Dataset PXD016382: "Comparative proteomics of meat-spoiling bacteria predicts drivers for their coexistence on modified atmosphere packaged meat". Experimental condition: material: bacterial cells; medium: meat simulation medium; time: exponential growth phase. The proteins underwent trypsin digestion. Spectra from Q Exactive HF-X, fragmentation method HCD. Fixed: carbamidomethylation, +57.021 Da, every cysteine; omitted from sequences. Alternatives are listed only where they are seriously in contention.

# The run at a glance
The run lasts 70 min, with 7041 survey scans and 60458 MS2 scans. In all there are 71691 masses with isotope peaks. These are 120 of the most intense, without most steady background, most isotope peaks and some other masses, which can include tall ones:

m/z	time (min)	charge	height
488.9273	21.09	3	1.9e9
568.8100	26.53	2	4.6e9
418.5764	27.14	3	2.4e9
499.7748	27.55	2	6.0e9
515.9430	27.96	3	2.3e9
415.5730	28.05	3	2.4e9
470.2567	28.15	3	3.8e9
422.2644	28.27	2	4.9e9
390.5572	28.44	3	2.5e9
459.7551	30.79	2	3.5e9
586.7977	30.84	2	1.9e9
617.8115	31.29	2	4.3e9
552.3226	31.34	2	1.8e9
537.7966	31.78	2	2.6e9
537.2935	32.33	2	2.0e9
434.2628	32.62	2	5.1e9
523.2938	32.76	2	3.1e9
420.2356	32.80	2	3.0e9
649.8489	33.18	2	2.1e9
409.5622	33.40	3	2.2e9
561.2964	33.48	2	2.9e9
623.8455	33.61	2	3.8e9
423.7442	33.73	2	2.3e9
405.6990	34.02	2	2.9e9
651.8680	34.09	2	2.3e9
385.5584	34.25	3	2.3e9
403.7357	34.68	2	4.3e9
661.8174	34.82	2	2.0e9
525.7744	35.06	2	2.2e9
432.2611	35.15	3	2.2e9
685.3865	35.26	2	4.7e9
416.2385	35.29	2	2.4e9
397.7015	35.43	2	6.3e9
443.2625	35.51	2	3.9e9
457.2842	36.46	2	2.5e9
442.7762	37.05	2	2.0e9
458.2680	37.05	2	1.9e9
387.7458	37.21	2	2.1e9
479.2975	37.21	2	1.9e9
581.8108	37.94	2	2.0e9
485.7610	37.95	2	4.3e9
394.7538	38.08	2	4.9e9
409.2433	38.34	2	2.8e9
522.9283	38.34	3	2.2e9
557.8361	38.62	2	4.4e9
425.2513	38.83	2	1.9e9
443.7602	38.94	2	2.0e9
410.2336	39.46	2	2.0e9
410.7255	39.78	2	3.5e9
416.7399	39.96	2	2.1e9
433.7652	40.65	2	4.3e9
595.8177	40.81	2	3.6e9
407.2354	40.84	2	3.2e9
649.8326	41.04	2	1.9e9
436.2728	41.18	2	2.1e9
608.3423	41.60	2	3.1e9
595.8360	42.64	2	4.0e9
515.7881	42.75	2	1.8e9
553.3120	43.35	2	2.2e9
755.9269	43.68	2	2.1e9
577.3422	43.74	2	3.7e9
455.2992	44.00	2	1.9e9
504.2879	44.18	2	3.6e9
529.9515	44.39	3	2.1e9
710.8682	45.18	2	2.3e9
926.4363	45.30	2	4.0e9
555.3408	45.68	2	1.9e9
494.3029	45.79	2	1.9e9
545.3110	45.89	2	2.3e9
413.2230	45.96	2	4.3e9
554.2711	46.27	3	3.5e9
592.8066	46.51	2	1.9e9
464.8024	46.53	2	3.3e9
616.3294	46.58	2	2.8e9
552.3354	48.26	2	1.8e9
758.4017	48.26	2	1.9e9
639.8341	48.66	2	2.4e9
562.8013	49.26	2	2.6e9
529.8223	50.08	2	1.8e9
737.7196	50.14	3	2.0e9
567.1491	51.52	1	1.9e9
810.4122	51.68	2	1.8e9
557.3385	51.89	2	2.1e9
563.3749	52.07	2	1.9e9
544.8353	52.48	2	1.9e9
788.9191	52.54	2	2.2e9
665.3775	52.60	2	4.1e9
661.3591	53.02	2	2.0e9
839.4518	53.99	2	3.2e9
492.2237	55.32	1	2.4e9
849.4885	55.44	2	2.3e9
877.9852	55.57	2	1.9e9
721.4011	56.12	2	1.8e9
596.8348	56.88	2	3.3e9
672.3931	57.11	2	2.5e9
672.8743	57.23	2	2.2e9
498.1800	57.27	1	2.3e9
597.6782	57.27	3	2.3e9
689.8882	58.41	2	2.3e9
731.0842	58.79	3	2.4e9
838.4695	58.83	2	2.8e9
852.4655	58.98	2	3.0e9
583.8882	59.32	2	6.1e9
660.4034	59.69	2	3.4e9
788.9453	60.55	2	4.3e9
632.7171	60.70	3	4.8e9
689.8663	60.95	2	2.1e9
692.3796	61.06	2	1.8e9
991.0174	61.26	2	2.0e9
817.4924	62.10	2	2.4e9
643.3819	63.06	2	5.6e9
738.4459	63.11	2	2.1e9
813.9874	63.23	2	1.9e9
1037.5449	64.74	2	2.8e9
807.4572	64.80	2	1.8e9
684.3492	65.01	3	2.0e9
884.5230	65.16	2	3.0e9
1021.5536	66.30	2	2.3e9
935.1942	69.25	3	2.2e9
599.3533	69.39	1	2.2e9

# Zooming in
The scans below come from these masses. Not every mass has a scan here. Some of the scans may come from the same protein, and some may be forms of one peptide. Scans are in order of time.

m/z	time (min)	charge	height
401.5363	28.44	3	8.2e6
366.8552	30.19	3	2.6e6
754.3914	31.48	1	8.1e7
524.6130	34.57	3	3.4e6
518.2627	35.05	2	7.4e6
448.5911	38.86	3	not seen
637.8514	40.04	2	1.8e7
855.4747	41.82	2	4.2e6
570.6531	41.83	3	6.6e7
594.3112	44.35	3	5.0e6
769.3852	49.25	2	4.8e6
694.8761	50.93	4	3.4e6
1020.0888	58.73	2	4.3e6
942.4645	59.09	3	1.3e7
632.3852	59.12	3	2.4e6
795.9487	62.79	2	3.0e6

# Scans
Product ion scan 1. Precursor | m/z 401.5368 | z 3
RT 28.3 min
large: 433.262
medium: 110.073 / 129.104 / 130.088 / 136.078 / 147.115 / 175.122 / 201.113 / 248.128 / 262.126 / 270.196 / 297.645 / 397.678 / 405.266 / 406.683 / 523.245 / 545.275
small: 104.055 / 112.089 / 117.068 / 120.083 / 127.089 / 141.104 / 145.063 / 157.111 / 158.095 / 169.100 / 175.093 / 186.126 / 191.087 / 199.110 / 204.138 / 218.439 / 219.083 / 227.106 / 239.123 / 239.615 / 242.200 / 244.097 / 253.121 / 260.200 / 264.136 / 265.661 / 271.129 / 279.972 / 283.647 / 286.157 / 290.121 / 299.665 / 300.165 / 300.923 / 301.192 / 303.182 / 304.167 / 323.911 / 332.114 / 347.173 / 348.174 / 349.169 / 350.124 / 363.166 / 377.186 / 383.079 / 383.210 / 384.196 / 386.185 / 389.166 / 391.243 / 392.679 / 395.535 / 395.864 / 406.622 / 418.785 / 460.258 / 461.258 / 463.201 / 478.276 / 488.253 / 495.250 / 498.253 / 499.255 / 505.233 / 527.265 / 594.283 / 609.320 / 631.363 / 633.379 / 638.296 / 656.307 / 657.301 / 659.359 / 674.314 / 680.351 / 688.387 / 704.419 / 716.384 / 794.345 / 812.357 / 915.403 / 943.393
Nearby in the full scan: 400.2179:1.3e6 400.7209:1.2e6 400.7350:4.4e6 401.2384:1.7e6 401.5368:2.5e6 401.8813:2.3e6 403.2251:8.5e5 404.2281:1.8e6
Putative peptide: NRDHAMSMLK
Estimated probability: 0.99
From: Peptide chain release factor 2 (prfB, A0A291BYI4)
Peak identities:
- 147.115: y1
- 260.200: y2
- 391.243: y3
- 478.276: y4
- 609.320: y5
- 680.351: y6
- 386.185: b3
- 523.245: b4
- 262.126: b4++
- 594.283: b5
- 297.645: b5++
- 363.166: b6++
- 812.357: b7
- 406.683: b7++
- 943.393: b8
- 129.104: y1-H2O
- 130.088: y1-NH3
- 505.233: b4-H2O
- 253.121: b4-H2O++
- 794.345: b7-H2O
- 397.678: b7-H2O++
- 463.201: b8-H2O++
- 495.250: a4
- 915.403: a8
- 395.535: precursor-H2O+++
- 395.864: precursor-NH3+++
- 290.121: internal AMS
- 332.114: internal MSM-H2O
- 350.124: internal MSM
- 104.055: immonium M
- 110.073: immonium H
- 112.089: immonium R-NH3
Probable co-eluting peptide: RLYPEGSPER/3 at m/z 401.88, with y1 175.122, b2 270.196, y2 304.167, b3 433.262, y4 488.253, y5 545.275, b5 659.359, b6 716.384

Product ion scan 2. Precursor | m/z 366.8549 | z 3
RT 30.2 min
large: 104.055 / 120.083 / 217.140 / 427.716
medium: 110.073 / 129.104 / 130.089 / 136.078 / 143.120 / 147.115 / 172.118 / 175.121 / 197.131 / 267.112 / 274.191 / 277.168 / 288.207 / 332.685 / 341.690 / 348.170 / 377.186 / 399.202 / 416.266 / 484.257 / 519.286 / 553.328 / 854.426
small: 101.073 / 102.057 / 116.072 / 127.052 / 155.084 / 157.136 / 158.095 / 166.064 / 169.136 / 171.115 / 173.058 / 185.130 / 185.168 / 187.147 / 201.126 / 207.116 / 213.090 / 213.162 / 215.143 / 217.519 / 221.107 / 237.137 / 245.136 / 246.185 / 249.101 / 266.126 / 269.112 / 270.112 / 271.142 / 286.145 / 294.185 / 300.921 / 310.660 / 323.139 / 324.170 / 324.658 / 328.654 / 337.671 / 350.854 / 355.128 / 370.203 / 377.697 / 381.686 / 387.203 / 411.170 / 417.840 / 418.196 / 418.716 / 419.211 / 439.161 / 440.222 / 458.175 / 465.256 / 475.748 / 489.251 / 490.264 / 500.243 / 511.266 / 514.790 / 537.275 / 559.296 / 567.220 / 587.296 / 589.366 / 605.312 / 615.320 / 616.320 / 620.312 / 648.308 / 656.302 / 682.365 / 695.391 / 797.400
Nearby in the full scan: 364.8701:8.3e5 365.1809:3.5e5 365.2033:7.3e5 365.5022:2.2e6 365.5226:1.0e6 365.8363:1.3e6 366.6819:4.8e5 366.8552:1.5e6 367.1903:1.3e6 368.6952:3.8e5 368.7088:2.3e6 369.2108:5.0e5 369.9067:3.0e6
Putative peptide: MLGDEHQIR
Estimated probability: 0.99
From: Mga helix-turn-helix domain-containing protein (CNY62_07820, A0A1D2LYV6)
Peak identities:
- 175.121: y1
- 288.207: y2
- 416.266: y3
- 553.328: y4
- 277.168: y4++
- 682.365: y5
- 341.690: y5++
- 797.400: y6
- 399.202: y6++
- 854.426: y7
- 427.716: y7++
- 484.257: y8++
- 245.136: b2
- 158.095: y1-NH3
- 332.685: y5-H2O++
- 475.748: y8-NH3++
- 217.140: a2
- 143.120: internal LG-CO
- 171.115: internal LG
- 173.058: internal GD
- 249.101: internal EH-H2O
- 266.126: internal HQ
- 267.112: internal EH
- 286.145: internal LGD
- 439.161: internal GDEH
- 101.073: immonium Q
- 102.057: immonium E
- 104.055: immonium M
- 110.073: immonium H

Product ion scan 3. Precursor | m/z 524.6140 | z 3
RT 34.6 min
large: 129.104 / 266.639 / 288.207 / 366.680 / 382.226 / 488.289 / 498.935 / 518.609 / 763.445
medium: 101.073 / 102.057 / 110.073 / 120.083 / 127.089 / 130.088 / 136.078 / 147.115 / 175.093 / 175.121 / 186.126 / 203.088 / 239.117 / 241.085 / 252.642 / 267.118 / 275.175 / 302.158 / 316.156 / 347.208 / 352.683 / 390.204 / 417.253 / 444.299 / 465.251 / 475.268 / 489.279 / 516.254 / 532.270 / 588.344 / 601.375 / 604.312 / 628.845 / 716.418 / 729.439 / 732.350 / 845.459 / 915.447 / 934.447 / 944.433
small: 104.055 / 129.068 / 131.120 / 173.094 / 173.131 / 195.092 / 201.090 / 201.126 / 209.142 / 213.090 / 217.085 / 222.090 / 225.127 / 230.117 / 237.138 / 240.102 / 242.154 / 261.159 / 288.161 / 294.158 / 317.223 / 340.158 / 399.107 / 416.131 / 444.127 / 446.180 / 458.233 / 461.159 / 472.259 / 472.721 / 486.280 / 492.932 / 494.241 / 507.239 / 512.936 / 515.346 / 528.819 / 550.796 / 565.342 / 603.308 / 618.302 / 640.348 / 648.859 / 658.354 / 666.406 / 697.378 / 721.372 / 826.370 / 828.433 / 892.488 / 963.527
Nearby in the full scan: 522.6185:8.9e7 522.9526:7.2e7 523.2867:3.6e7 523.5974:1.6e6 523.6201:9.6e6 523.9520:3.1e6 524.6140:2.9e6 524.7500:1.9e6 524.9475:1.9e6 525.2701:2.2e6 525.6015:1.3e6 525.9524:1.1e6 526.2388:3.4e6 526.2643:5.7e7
Putative peptide: QEEEKAQQLAEIR
Estimated probability: 0.99
From: Peptide chain release factor 2 (prfB, A0A291BYI4)
Peak identities:
- 175.121: y1
- 288.207: y2
- 417.253: y3
- 488.289: y4
- 601.375: y5
- 729.439: y6
- 528.819: y9++
- 648.859: y11-H2O++
- 240.102: b2-H2O
- 241.085: b2-NH3
- 826.370: b7-NH3
- 101.073: a1
- 230.117: a2
- 518.609: precursor-H2O+++
- 102.057: immonium E
Probable co-eluting peptide: AMENSAGVLR/2 at m/z 524.27, with b2 203.088, y4 444.299, b4 446.180, y7 716.418, y8 845.459

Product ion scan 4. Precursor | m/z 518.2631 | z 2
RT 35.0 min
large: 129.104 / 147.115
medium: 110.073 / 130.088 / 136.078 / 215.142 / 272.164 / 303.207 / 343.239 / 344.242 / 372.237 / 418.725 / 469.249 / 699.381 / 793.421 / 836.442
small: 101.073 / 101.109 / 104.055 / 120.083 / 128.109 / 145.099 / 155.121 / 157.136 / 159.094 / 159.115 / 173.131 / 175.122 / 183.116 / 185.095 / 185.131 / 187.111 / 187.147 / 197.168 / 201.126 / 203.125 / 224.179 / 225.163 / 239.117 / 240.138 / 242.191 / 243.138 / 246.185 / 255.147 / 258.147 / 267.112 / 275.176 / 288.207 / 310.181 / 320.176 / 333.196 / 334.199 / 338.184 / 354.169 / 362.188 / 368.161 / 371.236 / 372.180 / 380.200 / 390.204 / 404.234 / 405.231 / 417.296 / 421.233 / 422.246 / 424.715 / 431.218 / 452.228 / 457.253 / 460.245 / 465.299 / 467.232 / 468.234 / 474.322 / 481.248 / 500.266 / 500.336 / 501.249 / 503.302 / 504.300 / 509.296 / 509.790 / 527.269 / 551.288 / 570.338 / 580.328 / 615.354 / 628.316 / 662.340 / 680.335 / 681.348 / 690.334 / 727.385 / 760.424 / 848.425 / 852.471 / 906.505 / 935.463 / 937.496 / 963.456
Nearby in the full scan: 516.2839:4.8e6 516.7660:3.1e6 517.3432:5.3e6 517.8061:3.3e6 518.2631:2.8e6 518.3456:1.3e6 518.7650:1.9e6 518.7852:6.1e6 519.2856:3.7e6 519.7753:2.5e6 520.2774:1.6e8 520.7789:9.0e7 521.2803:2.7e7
Putative peptide: no reliable match

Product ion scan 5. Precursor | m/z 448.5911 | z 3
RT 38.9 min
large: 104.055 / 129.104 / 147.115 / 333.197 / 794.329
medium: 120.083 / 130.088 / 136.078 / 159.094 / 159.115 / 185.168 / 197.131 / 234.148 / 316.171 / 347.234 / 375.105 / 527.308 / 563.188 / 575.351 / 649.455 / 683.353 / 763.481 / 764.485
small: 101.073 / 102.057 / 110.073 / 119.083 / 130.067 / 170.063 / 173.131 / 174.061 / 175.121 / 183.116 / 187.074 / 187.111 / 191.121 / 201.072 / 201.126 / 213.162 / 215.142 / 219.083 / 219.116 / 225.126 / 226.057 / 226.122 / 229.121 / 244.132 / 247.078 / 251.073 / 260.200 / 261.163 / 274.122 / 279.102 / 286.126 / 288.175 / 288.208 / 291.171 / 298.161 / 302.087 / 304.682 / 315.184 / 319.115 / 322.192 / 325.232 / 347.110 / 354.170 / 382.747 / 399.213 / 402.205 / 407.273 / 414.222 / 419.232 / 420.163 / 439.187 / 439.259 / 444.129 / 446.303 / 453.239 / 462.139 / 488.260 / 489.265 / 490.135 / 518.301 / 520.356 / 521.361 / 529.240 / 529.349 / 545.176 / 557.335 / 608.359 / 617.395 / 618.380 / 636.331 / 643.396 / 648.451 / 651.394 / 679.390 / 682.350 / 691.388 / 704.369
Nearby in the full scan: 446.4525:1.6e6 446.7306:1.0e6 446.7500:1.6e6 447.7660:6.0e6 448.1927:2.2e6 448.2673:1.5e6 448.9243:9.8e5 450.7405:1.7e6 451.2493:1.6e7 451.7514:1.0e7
Putative peptide: KPGMLLGEVQSGK
Estimated probability: 0.99
From: Putative endonuclease Z1 domain-containing protein (CNY62_12600, A0A1D2LAA9)
Peak identities:
- 147.115: y1
- 291.171: y3
- 419.232: y4
- 518.301: y5
- 704.369: y7
- 414.222: b4
- 527.308: b5
- 129.104: y1-H2O
- 130.088: y1-NH3
- 187.111: y2-NH3
- 402.205: y4-NH3
- 101.073: immonium Q
- 102.057: immonium E
- 104.055: immonium M
Probable co-eluting peptide: MDKIFLK/2 at m/z 447.77, with b2 247.078, y2 260.200, y3 407.273, b4 488.260, y4 520.356, y5 648.451, y6 763.481

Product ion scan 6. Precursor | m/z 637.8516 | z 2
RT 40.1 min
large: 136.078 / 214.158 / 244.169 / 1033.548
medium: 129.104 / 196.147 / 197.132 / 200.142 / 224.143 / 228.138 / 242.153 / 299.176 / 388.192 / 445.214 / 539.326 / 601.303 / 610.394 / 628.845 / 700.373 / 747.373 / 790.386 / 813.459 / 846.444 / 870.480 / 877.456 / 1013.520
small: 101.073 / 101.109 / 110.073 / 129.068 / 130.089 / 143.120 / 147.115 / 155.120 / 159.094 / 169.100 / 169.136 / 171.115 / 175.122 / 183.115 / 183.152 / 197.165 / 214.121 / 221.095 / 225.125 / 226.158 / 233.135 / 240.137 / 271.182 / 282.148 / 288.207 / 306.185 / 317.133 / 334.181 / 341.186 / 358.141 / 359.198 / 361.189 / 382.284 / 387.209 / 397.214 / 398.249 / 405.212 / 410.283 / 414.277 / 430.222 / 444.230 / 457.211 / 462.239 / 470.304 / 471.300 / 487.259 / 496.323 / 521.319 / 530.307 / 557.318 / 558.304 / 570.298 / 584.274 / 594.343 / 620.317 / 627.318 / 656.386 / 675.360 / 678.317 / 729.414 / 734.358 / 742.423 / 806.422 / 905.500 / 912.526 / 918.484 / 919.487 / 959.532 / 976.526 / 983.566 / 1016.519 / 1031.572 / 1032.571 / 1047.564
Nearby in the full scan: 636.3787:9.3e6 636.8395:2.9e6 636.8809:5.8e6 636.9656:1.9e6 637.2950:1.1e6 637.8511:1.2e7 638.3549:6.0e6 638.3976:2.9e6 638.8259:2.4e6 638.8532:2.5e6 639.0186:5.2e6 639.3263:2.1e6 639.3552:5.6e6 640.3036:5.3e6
Putative peptide: QIYGIVNQDPK
Estimated probability: 0.99
From: 5-bromo-4-chloroindolyl phosphate hydrolysis protein (BTBSAS_110110, A0A291BZH7)
Peak identities:
- 147.115: y1
- 244.169: y2
- 359.198: y3
- 487.259: y4
- 601.303: y5
- 700.373: y6
- 813.459: y7
- 870.480: y8
- 1033.548: y9
- 242.153: b2
- 462.239: b4
- 129.104: y1-H2O
- 130.089: y1-NH3
- 226.158: y2-H2O
- 341.186: y3-H2O
- 584.274: y5-NH3
- 1016.519: y9-NH3
- 224.143: b2-H2O
- 225.125: b2-NH3
- 387.209: b3-H2O
- 388.192: b3-NH3
- 444.230: b4-H2O
- 445.214: b4-NH3
- 557.318: b5-H2O
- 558.304: b5-NH3
- 656.386: b6-H2O
- 1013.520: b9-H2O
- 101.073: a1
- 214.158: a2
- 628.845: precursor-H2O++
- 143.120: internal GI-CO
- 171.115: internal GI
- 214.121: internal VN
- 221.095: internal YG
- 334.181: internal IYG
- 358.141: internal NQD
- 457.211: internal VNQD
- 101.109: immonium K
- 136.078: immonium Y
Probable co-eluting peptide: MGQLVGVEASER/2 at m/z 638.33, with y1 175.122, b3 317.133, y7 747.373, y8 846.444, y9 959.532

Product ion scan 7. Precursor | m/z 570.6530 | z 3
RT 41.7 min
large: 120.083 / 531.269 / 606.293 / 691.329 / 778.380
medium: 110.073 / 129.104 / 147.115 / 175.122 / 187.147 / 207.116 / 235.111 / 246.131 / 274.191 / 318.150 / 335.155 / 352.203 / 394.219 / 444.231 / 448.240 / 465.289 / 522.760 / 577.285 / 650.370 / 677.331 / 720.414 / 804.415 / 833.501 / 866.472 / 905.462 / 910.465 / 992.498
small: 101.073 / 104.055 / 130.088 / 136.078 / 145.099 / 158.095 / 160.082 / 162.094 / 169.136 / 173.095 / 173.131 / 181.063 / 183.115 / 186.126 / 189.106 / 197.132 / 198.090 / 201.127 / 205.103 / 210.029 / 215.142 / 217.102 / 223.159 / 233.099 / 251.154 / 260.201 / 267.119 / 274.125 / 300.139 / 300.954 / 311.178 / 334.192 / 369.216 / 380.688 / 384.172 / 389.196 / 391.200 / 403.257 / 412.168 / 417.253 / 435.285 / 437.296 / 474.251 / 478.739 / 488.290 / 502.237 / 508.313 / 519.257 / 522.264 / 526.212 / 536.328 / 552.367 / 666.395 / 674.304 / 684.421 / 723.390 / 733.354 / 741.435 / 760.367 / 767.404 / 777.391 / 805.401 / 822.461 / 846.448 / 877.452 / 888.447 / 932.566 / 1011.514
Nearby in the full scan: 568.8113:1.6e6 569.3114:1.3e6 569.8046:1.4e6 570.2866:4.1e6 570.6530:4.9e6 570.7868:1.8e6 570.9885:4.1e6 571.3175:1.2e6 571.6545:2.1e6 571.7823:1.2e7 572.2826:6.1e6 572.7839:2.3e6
Putative peptide: LTHIPTGLVTASQSER
Estimated probability: 0.99
From: Peptide chain release factor 2 (prfB, A0A291BYI4)
Peak identities:
- 175.122: y1
- 391.200: y3
- 519.257: y4
- 606.293: y5
- 677.331: y6
- 778.380: y7
- 877.452: y8
- 215.142: b2
- 352.203: b3
- 465.289: b4
- 720.414: b7
- 833.501: b8
- 417.253: b8++
- 932.566: b9
- 158.095: y1-NH3
- 502.237: y4-NH3
- 760.367: y7-H2O
- 380.688: y7-H2O++
- 197.132: b2-H2O
- 334.192: b3-H2O
- 187.147: a2
- 437.296: a4
- 369.216: internal IPTG
- 101.073: immonium Q
- 110.073: immonium H
Probable co-eluting peptide: FSTLNEICR/2 at m/z 570.29, with b2 235.111, y2 335.155, y3 448.240, y4 577.285, y5 691.329, y6 804.415, y7 905.462, y8 992.498

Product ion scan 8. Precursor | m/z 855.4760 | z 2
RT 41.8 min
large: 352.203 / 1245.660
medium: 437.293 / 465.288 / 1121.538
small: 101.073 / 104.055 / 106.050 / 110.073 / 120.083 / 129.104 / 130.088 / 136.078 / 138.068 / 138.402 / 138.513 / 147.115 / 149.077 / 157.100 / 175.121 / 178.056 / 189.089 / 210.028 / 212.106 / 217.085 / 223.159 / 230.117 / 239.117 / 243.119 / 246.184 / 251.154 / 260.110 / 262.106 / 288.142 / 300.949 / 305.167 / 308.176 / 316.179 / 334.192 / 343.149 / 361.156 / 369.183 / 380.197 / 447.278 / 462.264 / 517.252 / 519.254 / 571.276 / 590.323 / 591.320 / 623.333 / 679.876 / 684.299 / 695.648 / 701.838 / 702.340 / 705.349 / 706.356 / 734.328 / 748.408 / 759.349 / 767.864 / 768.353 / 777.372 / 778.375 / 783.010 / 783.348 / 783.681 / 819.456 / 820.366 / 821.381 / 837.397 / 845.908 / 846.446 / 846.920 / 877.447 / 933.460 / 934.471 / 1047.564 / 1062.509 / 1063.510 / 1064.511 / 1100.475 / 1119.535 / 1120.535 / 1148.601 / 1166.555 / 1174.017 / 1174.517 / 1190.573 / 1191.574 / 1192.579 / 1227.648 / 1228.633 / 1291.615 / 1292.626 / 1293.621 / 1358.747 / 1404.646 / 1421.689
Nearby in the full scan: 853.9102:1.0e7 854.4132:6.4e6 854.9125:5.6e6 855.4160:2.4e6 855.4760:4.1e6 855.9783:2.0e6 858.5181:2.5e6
The same neutral mass as scan 7, in a different charge state and at about the same time. The peaks in common include scan 7's b3, b4, y1, y4, y7 and y8.
Putative peptide: LTHIPTGLVTASQSER
Estimated probability: 0.98
From: Peptide chain release factor 2 (prfB, A0A291BYI4)
Peak identities:
- 175.121: y1
- 519.254: y4
- 778.375: y7
- 877.447: y8
- 1047.564: y10
- 1148.601: y11
- 1245.660: y12
- 623.333: y12++
- 1358.747: y13
- 679.876: y13++
- 748.408: y14++
- 352.203: b3
- 465.288: b4
- 1227.648: y12-H2O
- 1228.633: y12-NH3
- 334.192: b3-H2O
- 447.278: b4-H2O
- 437.293: a4
- 189.089: internal SE-CO
- 217.085: internal SE
- 223.159: internal HI-CO
- 239.117: internal TH
- 251.154: internal HI
- 101.073: immonium Q
- 110.073: immonium H
Probable co-eluting peptide: GVMQTAGELDDQSEVK/2 at m/z 853.91, with y1 147.115, b2 157.100, y2 246.184, b3 288.142, y4 462.264, b5 517.252, y5 590.323, y6 705.349, y8 933.460, y9 1062.509, y10 1119.535, y11 1190.573, y12 1291.615

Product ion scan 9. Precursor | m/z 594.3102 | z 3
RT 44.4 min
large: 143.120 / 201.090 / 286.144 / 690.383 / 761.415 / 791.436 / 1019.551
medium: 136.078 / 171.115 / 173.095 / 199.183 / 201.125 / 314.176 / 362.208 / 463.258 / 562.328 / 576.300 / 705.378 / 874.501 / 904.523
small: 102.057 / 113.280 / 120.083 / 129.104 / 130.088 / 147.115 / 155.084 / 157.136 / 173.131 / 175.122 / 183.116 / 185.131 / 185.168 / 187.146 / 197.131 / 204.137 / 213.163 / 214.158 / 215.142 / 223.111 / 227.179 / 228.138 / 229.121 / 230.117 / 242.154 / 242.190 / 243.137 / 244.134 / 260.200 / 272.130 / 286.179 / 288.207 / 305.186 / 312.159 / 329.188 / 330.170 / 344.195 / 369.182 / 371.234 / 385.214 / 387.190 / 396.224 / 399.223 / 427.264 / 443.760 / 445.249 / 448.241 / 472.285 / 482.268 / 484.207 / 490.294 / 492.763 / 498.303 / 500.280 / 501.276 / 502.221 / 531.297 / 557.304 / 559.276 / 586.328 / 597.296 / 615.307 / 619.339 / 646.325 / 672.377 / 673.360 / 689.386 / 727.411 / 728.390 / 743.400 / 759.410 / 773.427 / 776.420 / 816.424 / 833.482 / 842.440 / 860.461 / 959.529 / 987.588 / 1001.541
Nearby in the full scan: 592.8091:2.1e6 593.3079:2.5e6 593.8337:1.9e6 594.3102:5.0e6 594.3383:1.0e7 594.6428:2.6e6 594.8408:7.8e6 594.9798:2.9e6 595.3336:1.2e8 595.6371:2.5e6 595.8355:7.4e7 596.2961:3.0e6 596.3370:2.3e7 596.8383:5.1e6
Putative peptide: LLDKQEDYSLQCLR
Estimated probability: 0.90
From: Mga helix-turn-helix domain-containing protein (CNY62_07820, A0A1D2LYV6)
Peak identities:
- 175.122: y1
- 288.207: y2
- 448.241: y3
- 576.300: y4
- 689.386: y5
- 776.420: y6
- 227.179: b2
- 727.411: b6
- 842.440: b7
- 559.276: y4-NH3
- 199.183: a2
- 102.057: immonium E
- 136.078: immonium Y
Probable co-eluting peptide: AEILAAETEIK/2 at m/z 594.34, with y1 147.115, b2 201.090, y2 260.200, b3 314.176, b4 427.264, y4 490.294, b5 498.303, y5 619.339, y7 761.415, y8 874.501, y9 987.588

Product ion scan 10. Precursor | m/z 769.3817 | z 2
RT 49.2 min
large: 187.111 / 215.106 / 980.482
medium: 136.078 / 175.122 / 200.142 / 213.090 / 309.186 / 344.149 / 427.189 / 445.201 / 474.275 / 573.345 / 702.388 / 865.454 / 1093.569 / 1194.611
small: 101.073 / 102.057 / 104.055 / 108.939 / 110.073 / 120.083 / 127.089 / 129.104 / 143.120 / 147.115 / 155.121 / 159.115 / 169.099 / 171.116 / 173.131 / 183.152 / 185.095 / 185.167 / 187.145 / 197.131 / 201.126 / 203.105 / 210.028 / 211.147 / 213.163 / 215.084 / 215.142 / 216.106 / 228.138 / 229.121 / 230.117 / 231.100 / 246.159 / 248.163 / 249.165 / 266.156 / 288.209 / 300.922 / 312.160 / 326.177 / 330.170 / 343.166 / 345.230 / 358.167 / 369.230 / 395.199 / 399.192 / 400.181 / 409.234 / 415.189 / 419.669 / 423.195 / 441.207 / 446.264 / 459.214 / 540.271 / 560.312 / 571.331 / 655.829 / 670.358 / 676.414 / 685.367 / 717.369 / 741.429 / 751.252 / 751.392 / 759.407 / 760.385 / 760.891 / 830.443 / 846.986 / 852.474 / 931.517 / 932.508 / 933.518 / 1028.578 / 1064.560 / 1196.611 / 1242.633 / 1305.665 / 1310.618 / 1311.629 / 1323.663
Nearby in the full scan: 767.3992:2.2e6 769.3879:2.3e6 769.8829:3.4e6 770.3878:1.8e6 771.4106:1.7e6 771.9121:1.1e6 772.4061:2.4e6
Putative peptide: DVETLDYEVEVAR
Estimated probability: 0.99
From: 5-bromo-4-chloroindolyl phosphate hydrolysis protein (BTBSAS_110110, A0A291BZH7)
Peak identities:
- 175.122: y1
- 246.159: y2
- 345.230: y3
- 474.275: y4
- 573.345: y5
- 702.388: y6
- 865.454: y7
- 980.482: y8
- 1093.569: y9
- 1194.611: y10
- 1323.663: y11
- 215.106: b2
- 344.149: b3
- 445.201: b4
- 685.367: y6-NH3
- 427.189: b4-H2O
- 540.271: b5-H2O
- 187.111: a2
- 760.385: precursor-H2O++
- 143.120: internal VA-CO
- 171.116: internal VA
- 187.145: internal TL-CO
- 197.131: internal TL-H2O
- 201.126: internal VE-CO
- 203.105: internal ET-CO
- 213.090: internal ET-H2O
- 215.142: internal TL
- 229.121: internal VE
- 231.100: internal ET
- 312.160: internal VET-H2O
- 330.170: internal VET
- 358.167: internal EVE
- 459.214: internal ETLD
- 102.057: immonium E
- 136.078: immonium Y
- 760.891: precursor-H2O++ isotope

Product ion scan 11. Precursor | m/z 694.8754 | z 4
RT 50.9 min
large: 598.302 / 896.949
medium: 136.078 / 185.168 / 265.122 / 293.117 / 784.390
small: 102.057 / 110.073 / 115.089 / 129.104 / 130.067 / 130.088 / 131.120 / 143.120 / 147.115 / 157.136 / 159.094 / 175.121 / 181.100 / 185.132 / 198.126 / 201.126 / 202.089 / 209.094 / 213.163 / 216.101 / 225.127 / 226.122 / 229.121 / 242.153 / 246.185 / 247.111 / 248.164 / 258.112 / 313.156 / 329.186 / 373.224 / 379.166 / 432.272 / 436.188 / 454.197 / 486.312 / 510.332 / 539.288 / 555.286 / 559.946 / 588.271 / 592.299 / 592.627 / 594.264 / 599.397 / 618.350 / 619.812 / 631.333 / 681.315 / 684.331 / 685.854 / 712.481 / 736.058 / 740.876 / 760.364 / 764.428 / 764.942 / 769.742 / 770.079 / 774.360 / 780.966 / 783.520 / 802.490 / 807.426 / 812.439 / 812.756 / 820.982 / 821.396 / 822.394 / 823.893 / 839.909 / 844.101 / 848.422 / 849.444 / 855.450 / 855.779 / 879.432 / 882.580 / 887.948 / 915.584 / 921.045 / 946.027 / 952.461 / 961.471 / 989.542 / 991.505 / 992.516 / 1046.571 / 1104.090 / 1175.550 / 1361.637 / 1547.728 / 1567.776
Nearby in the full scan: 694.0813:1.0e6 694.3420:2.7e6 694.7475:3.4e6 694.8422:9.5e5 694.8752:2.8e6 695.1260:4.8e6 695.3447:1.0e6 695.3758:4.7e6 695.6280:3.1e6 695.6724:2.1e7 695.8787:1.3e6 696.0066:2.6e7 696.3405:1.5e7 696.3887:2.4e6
Putative peptide: LVEGATNNSNTDHAGLYHVAILLPTR
Estimated probability: 0.99
From: Glyoxalase family protein (BTBSAS_70003, A0A2X0SC92)
Peak identities:
- 175.121: y1
- 373.224: y3
- 486.312: y4
- 599.397: y5
- 712.481: y6
- 783.520: y7
- 882.580: y8
- 510.332: y9++
- 780.966: y14++
- 946.027: y17++
- 989.542: y18++
- 1046.571: y19++
- 736.058: y20+++
- 769.742: y21+++
- 812.439: y23+++
- 855.450: y24+++
- 213.163: b2
- 879.432: b17++
- 185.168: a2
- 102.057: immonium E
- 110.073: immonium H
- 136.078: immonium Y
- 770.079: y21+++ isotope
- 855.779: y24+++ isotope

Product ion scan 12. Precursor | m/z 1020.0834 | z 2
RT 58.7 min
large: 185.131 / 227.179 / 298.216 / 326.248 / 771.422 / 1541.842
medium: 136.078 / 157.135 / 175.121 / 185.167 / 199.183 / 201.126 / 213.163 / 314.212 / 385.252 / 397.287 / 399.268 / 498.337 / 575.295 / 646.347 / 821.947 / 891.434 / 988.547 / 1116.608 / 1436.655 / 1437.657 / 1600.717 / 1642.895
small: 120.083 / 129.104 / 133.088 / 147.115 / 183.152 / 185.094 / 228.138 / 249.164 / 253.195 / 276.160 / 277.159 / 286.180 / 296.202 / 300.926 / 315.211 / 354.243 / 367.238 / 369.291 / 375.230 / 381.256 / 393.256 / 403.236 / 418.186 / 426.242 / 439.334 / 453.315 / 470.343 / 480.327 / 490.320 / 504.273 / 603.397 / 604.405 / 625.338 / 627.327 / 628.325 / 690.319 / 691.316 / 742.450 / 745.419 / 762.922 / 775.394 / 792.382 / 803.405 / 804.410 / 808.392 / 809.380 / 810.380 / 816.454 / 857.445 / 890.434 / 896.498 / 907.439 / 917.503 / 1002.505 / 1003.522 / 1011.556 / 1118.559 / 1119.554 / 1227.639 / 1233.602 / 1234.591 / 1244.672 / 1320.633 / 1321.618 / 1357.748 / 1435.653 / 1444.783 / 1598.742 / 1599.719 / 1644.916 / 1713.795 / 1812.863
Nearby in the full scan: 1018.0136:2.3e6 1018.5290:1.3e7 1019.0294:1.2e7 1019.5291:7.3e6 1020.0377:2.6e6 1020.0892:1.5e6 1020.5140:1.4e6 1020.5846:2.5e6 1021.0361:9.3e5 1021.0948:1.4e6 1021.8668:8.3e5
Putative peptide: AILVTPSLQQATAVAAEVEK
Estimated probability: 0.99
From: Histidinol dehydrogenase (hisD, A0A1D2LKB4)
Peak identities:
- 147.115: y1
- 276.160: y2
- 375.230: y3
- 504.273: y4
- 646.347: y6
- 745.419: y7
- 816.454: y8
- 917.503: y9
- 988.547: y10
- 1116.608: y11
- 1244.672: y12
- 1357.748: y13
- 1444.783: y14
- 1541.842: y15
- 771.422: y15++
- 1642.895: y16
- 821.947: y16++
- 185.131: b2
- 298.216: b3
- 397.287: b4
- 498.337: b5
- 129.104: y1-H2O
- 1227.639: y12-NH3
- 762.922: y15-NH3++
- 480.327: b5-H2O
- 157.135: a2
- 369.291: a4
- 470.343: a5
- 185.094: internal PS
- 185.167: internal LV-CO
- 201.126: internal VT
- 213.163: internal LV
- 296.202: internal LVT-H2O
- 314.212: internal LVT
- 426.242: internal PSLQ
- 625.338: internal PSLQQA
Probable co-eluting peptide: LIVLYDSNDISLDGDLDR/2 at m/z 1018.53, with y1 175.121, b2 227.179, b3 326.248, y3 403.236, b4 439.334, y6 690.319, y7 803.405, y8 890.434, y9 1003.522

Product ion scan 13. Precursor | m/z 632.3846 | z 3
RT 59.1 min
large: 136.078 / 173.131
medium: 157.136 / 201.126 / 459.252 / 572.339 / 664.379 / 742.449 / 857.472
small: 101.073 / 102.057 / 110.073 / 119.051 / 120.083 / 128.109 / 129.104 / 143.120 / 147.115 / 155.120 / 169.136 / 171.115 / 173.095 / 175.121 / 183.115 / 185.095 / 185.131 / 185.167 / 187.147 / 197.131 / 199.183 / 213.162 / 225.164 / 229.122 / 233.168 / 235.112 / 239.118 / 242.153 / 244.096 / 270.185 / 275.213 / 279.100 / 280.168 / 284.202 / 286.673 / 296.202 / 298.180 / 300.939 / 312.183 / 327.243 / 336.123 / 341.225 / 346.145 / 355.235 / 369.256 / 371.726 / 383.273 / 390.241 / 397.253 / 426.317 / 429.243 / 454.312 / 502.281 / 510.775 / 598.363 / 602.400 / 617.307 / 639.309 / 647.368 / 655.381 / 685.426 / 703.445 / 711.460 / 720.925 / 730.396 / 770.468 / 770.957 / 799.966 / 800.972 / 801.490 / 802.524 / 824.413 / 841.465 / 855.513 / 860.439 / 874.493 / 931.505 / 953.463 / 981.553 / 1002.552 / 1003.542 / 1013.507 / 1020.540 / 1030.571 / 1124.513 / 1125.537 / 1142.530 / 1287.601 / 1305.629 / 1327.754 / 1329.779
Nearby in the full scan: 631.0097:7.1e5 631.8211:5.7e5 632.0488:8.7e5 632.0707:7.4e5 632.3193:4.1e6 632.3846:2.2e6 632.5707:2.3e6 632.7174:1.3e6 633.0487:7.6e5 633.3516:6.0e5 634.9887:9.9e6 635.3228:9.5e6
Putative peptide: unknown

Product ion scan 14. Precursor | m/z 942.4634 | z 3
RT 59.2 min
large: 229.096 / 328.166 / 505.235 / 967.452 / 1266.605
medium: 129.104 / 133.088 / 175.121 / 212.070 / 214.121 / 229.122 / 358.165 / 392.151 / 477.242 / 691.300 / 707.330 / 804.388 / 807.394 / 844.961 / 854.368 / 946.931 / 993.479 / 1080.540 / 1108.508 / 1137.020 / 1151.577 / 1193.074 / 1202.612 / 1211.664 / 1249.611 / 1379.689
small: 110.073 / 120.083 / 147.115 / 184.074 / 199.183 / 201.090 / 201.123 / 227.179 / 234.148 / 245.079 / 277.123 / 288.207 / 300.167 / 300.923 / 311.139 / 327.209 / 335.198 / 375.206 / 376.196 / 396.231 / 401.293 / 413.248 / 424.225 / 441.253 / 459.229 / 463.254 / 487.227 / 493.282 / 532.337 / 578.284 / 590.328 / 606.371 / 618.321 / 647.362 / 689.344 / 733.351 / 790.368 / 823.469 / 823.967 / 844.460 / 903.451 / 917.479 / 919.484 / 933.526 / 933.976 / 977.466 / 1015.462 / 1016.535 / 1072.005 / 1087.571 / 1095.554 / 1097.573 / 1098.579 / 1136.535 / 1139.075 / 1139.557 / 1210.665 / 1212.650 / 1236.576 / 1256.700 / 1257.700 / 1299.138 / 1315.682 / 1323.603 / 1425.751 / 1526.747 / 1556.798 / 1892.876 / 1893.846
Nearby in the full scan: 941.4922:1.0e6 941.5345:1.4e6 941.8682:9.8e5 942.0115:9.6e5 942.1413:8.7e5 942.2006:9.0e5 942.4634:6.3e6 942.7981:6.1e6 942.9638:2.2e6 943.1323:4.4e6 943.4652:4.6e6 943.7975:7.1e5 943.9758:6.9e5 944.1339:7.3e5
Putative peptide: NNVLLELHPGAGGTESQDWCDMLLR
Estimated probability: 0.99
From: Peptide chain release factor 2 (prfB, A0A291BYI4)
Peak identities:
- 175.121: y1
- 288.207: y2
- 401.293: y3
- 532.337: y4
- 647.362: y5
- 807.394: y6
- 993.479: y7
- 1108.508: y8
- 1236.576: y9
- 1323.603: y10
- 946.931: y17++
- 1015.462: y18++
- 1072.005: y19++
- 1136.535: y20++
- 1193.074: y21++
- 1249.611: y22++
- 1299.138: y23++
- 229.096: b2
- 328.166: b3
- 441.253: b4
- 933.526: b8
- 790.368: y6-NH3
- 212.070: b2-NH3
- 311.139: b3-NH3
- 424.225: b4-NH3
- 327.209: internal NVL
- 493.282: internal LELH
- 110.073: immonium H

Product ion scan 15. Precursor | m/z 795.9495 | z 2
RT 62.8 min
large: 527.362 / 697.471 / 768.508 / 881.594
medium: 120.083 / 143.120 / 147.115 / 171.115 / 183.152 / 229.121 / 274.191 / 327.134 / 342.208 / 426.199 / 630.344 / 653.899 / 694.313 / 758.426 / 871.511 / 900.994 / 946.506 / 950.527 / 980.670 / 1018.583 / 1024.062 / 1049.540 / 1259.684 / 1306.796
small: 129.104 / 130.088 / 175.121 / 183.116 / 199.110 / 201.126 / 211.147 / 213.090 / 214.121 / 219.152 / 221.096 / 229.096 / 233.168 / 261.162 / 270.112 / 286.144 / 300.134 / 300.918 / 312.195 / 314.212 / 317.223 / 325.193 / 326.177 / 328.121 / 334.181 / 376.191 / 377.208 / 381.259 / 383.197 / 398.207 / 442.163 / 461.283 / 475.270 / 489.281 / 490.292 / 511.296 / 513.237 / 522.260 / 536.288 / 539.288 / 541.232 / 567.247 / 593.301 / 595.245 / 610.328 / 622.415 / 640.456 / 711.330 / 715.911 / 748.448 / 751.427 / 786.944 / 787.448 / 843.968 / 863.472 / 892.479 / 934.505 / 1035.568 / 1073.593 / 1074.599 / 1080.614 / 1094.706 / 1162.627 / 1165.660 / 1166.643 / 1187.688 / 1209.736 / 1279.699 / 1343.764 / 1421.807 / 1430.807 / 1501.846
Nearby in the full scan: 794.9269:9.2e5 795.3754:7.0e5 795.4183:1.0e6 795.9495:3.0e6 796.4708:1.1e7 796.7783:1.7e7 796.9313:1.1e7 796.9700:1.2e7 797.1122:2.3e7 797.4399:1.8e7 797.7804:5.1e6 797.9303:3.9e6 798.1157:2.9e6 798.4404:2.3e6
Putative peptide: TPLNFFIGGQILDR
Estimated probability: 0.90
From: Putative endonuclease Z1 domain-containing protein (CNY62_12600, A0A1D2LAA9)
Peak identities:
- 175.121: y1
- 758.426: y7
- 871.511: y8
- 1018.583: y9
- 1165.660: y10
- 1279.699: y11
- 199.110: b2
- 312.195: b3
- 171.115: a2
- 786.944: precursor-H2O++
- 120.083: immonium F
- 787.448: precursor-H2O++ isotope
Probable co-eluting peptide: GIDPDNVLAGLPIGIK/2 at m/z 796.47, with y1 147.115, b3 286.144, y3 317.223, b4 383.197, y5 527.362, y7 697.471, y8 768.508, y9 881.594, y10 980.670, y11 1094.706, b12 1162.627, y12 1209.736, y13 1306.796

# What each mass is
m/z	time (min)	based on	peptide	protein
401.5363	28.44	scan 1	NRDHAMSMLK	prfB
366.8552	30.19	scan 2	MLGDEHQIR	Mga helix-turn-helix domain-containing protein (A0A1D2LYV6)
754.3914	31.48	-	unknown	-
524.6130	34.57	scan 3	QEEEKAQQLAEIR	prfB
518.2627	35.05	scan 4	unknown	-
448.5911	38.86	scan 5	KPGMLLGEVQSGK	Putative endonuclease Z1 domain-containing protein (A0A1D2LAA9)
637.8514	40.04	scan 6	QIYGIVNQDPK	5-bromo-4-chloroindolyl phosphate hydrolysis protein (A0A291BZH7)
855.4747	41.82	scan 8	LTHIPTGLVTASQSER	prfB
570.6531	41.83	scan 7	LTHIPTGLVTASQSER	prfB
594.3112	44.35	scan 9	LLDKQEDYSLQCLR	Mga helix-turn-helix domain-containing protein (A0A1D2LYV6)
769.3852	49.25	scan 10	DVETLDYEVEVAR	5-bromo-4-chloroindolyl phosphate hydrolysis protein (A0A291BZH7)
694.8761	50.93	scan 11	LVEGATNNSNTDHAGLYHVAILLPTR	Glyoxalase family protein (A0A2X0SC92)
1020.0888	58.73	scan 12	AILVTPSLQQATAVAAEVEK	hisD
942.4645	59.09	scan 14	NNVLLELHPGAGGTESQDWCDMLLR	prfB
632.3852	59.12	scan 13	unknown	-
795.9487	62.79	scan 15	TPLNFFIGGQILDR	Putative endonuclease Z1 domain-containing protein (A0A1D2LAA9)

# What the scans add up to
- Scans 1, 3, 7, 8 and 14: 4 peptides of Peptide chain release factor 2 (prfB, A0A291BYI4). These scans cover residues 118-142, 255-270, 275-284 and 291-303 of its 360 residues.
- Scans 2 and 9: 2 peptides of Mga helix-turn-helix domain-containing protein (CNY62_07820, A0A1D2LYV6). These scans cover residues 4-17 and 151-159 of its 496 residues.
- Scans 5 and 15: 2 peptides of Putative endonuclease Z1 domain-containing protein (CNY62_12600, A0A1D2LAA9). These scans cover residues 46-58 and 430-443 of its 730 residues.
- Scans 6 and 10: 2 peptides of 5-bromo-4-chloroindolyl phosphate hydrolysis protein (BTBSAS_110110, A0A291BZH7). These scans cover residues 112-122 and 187-199 of its 209 residues.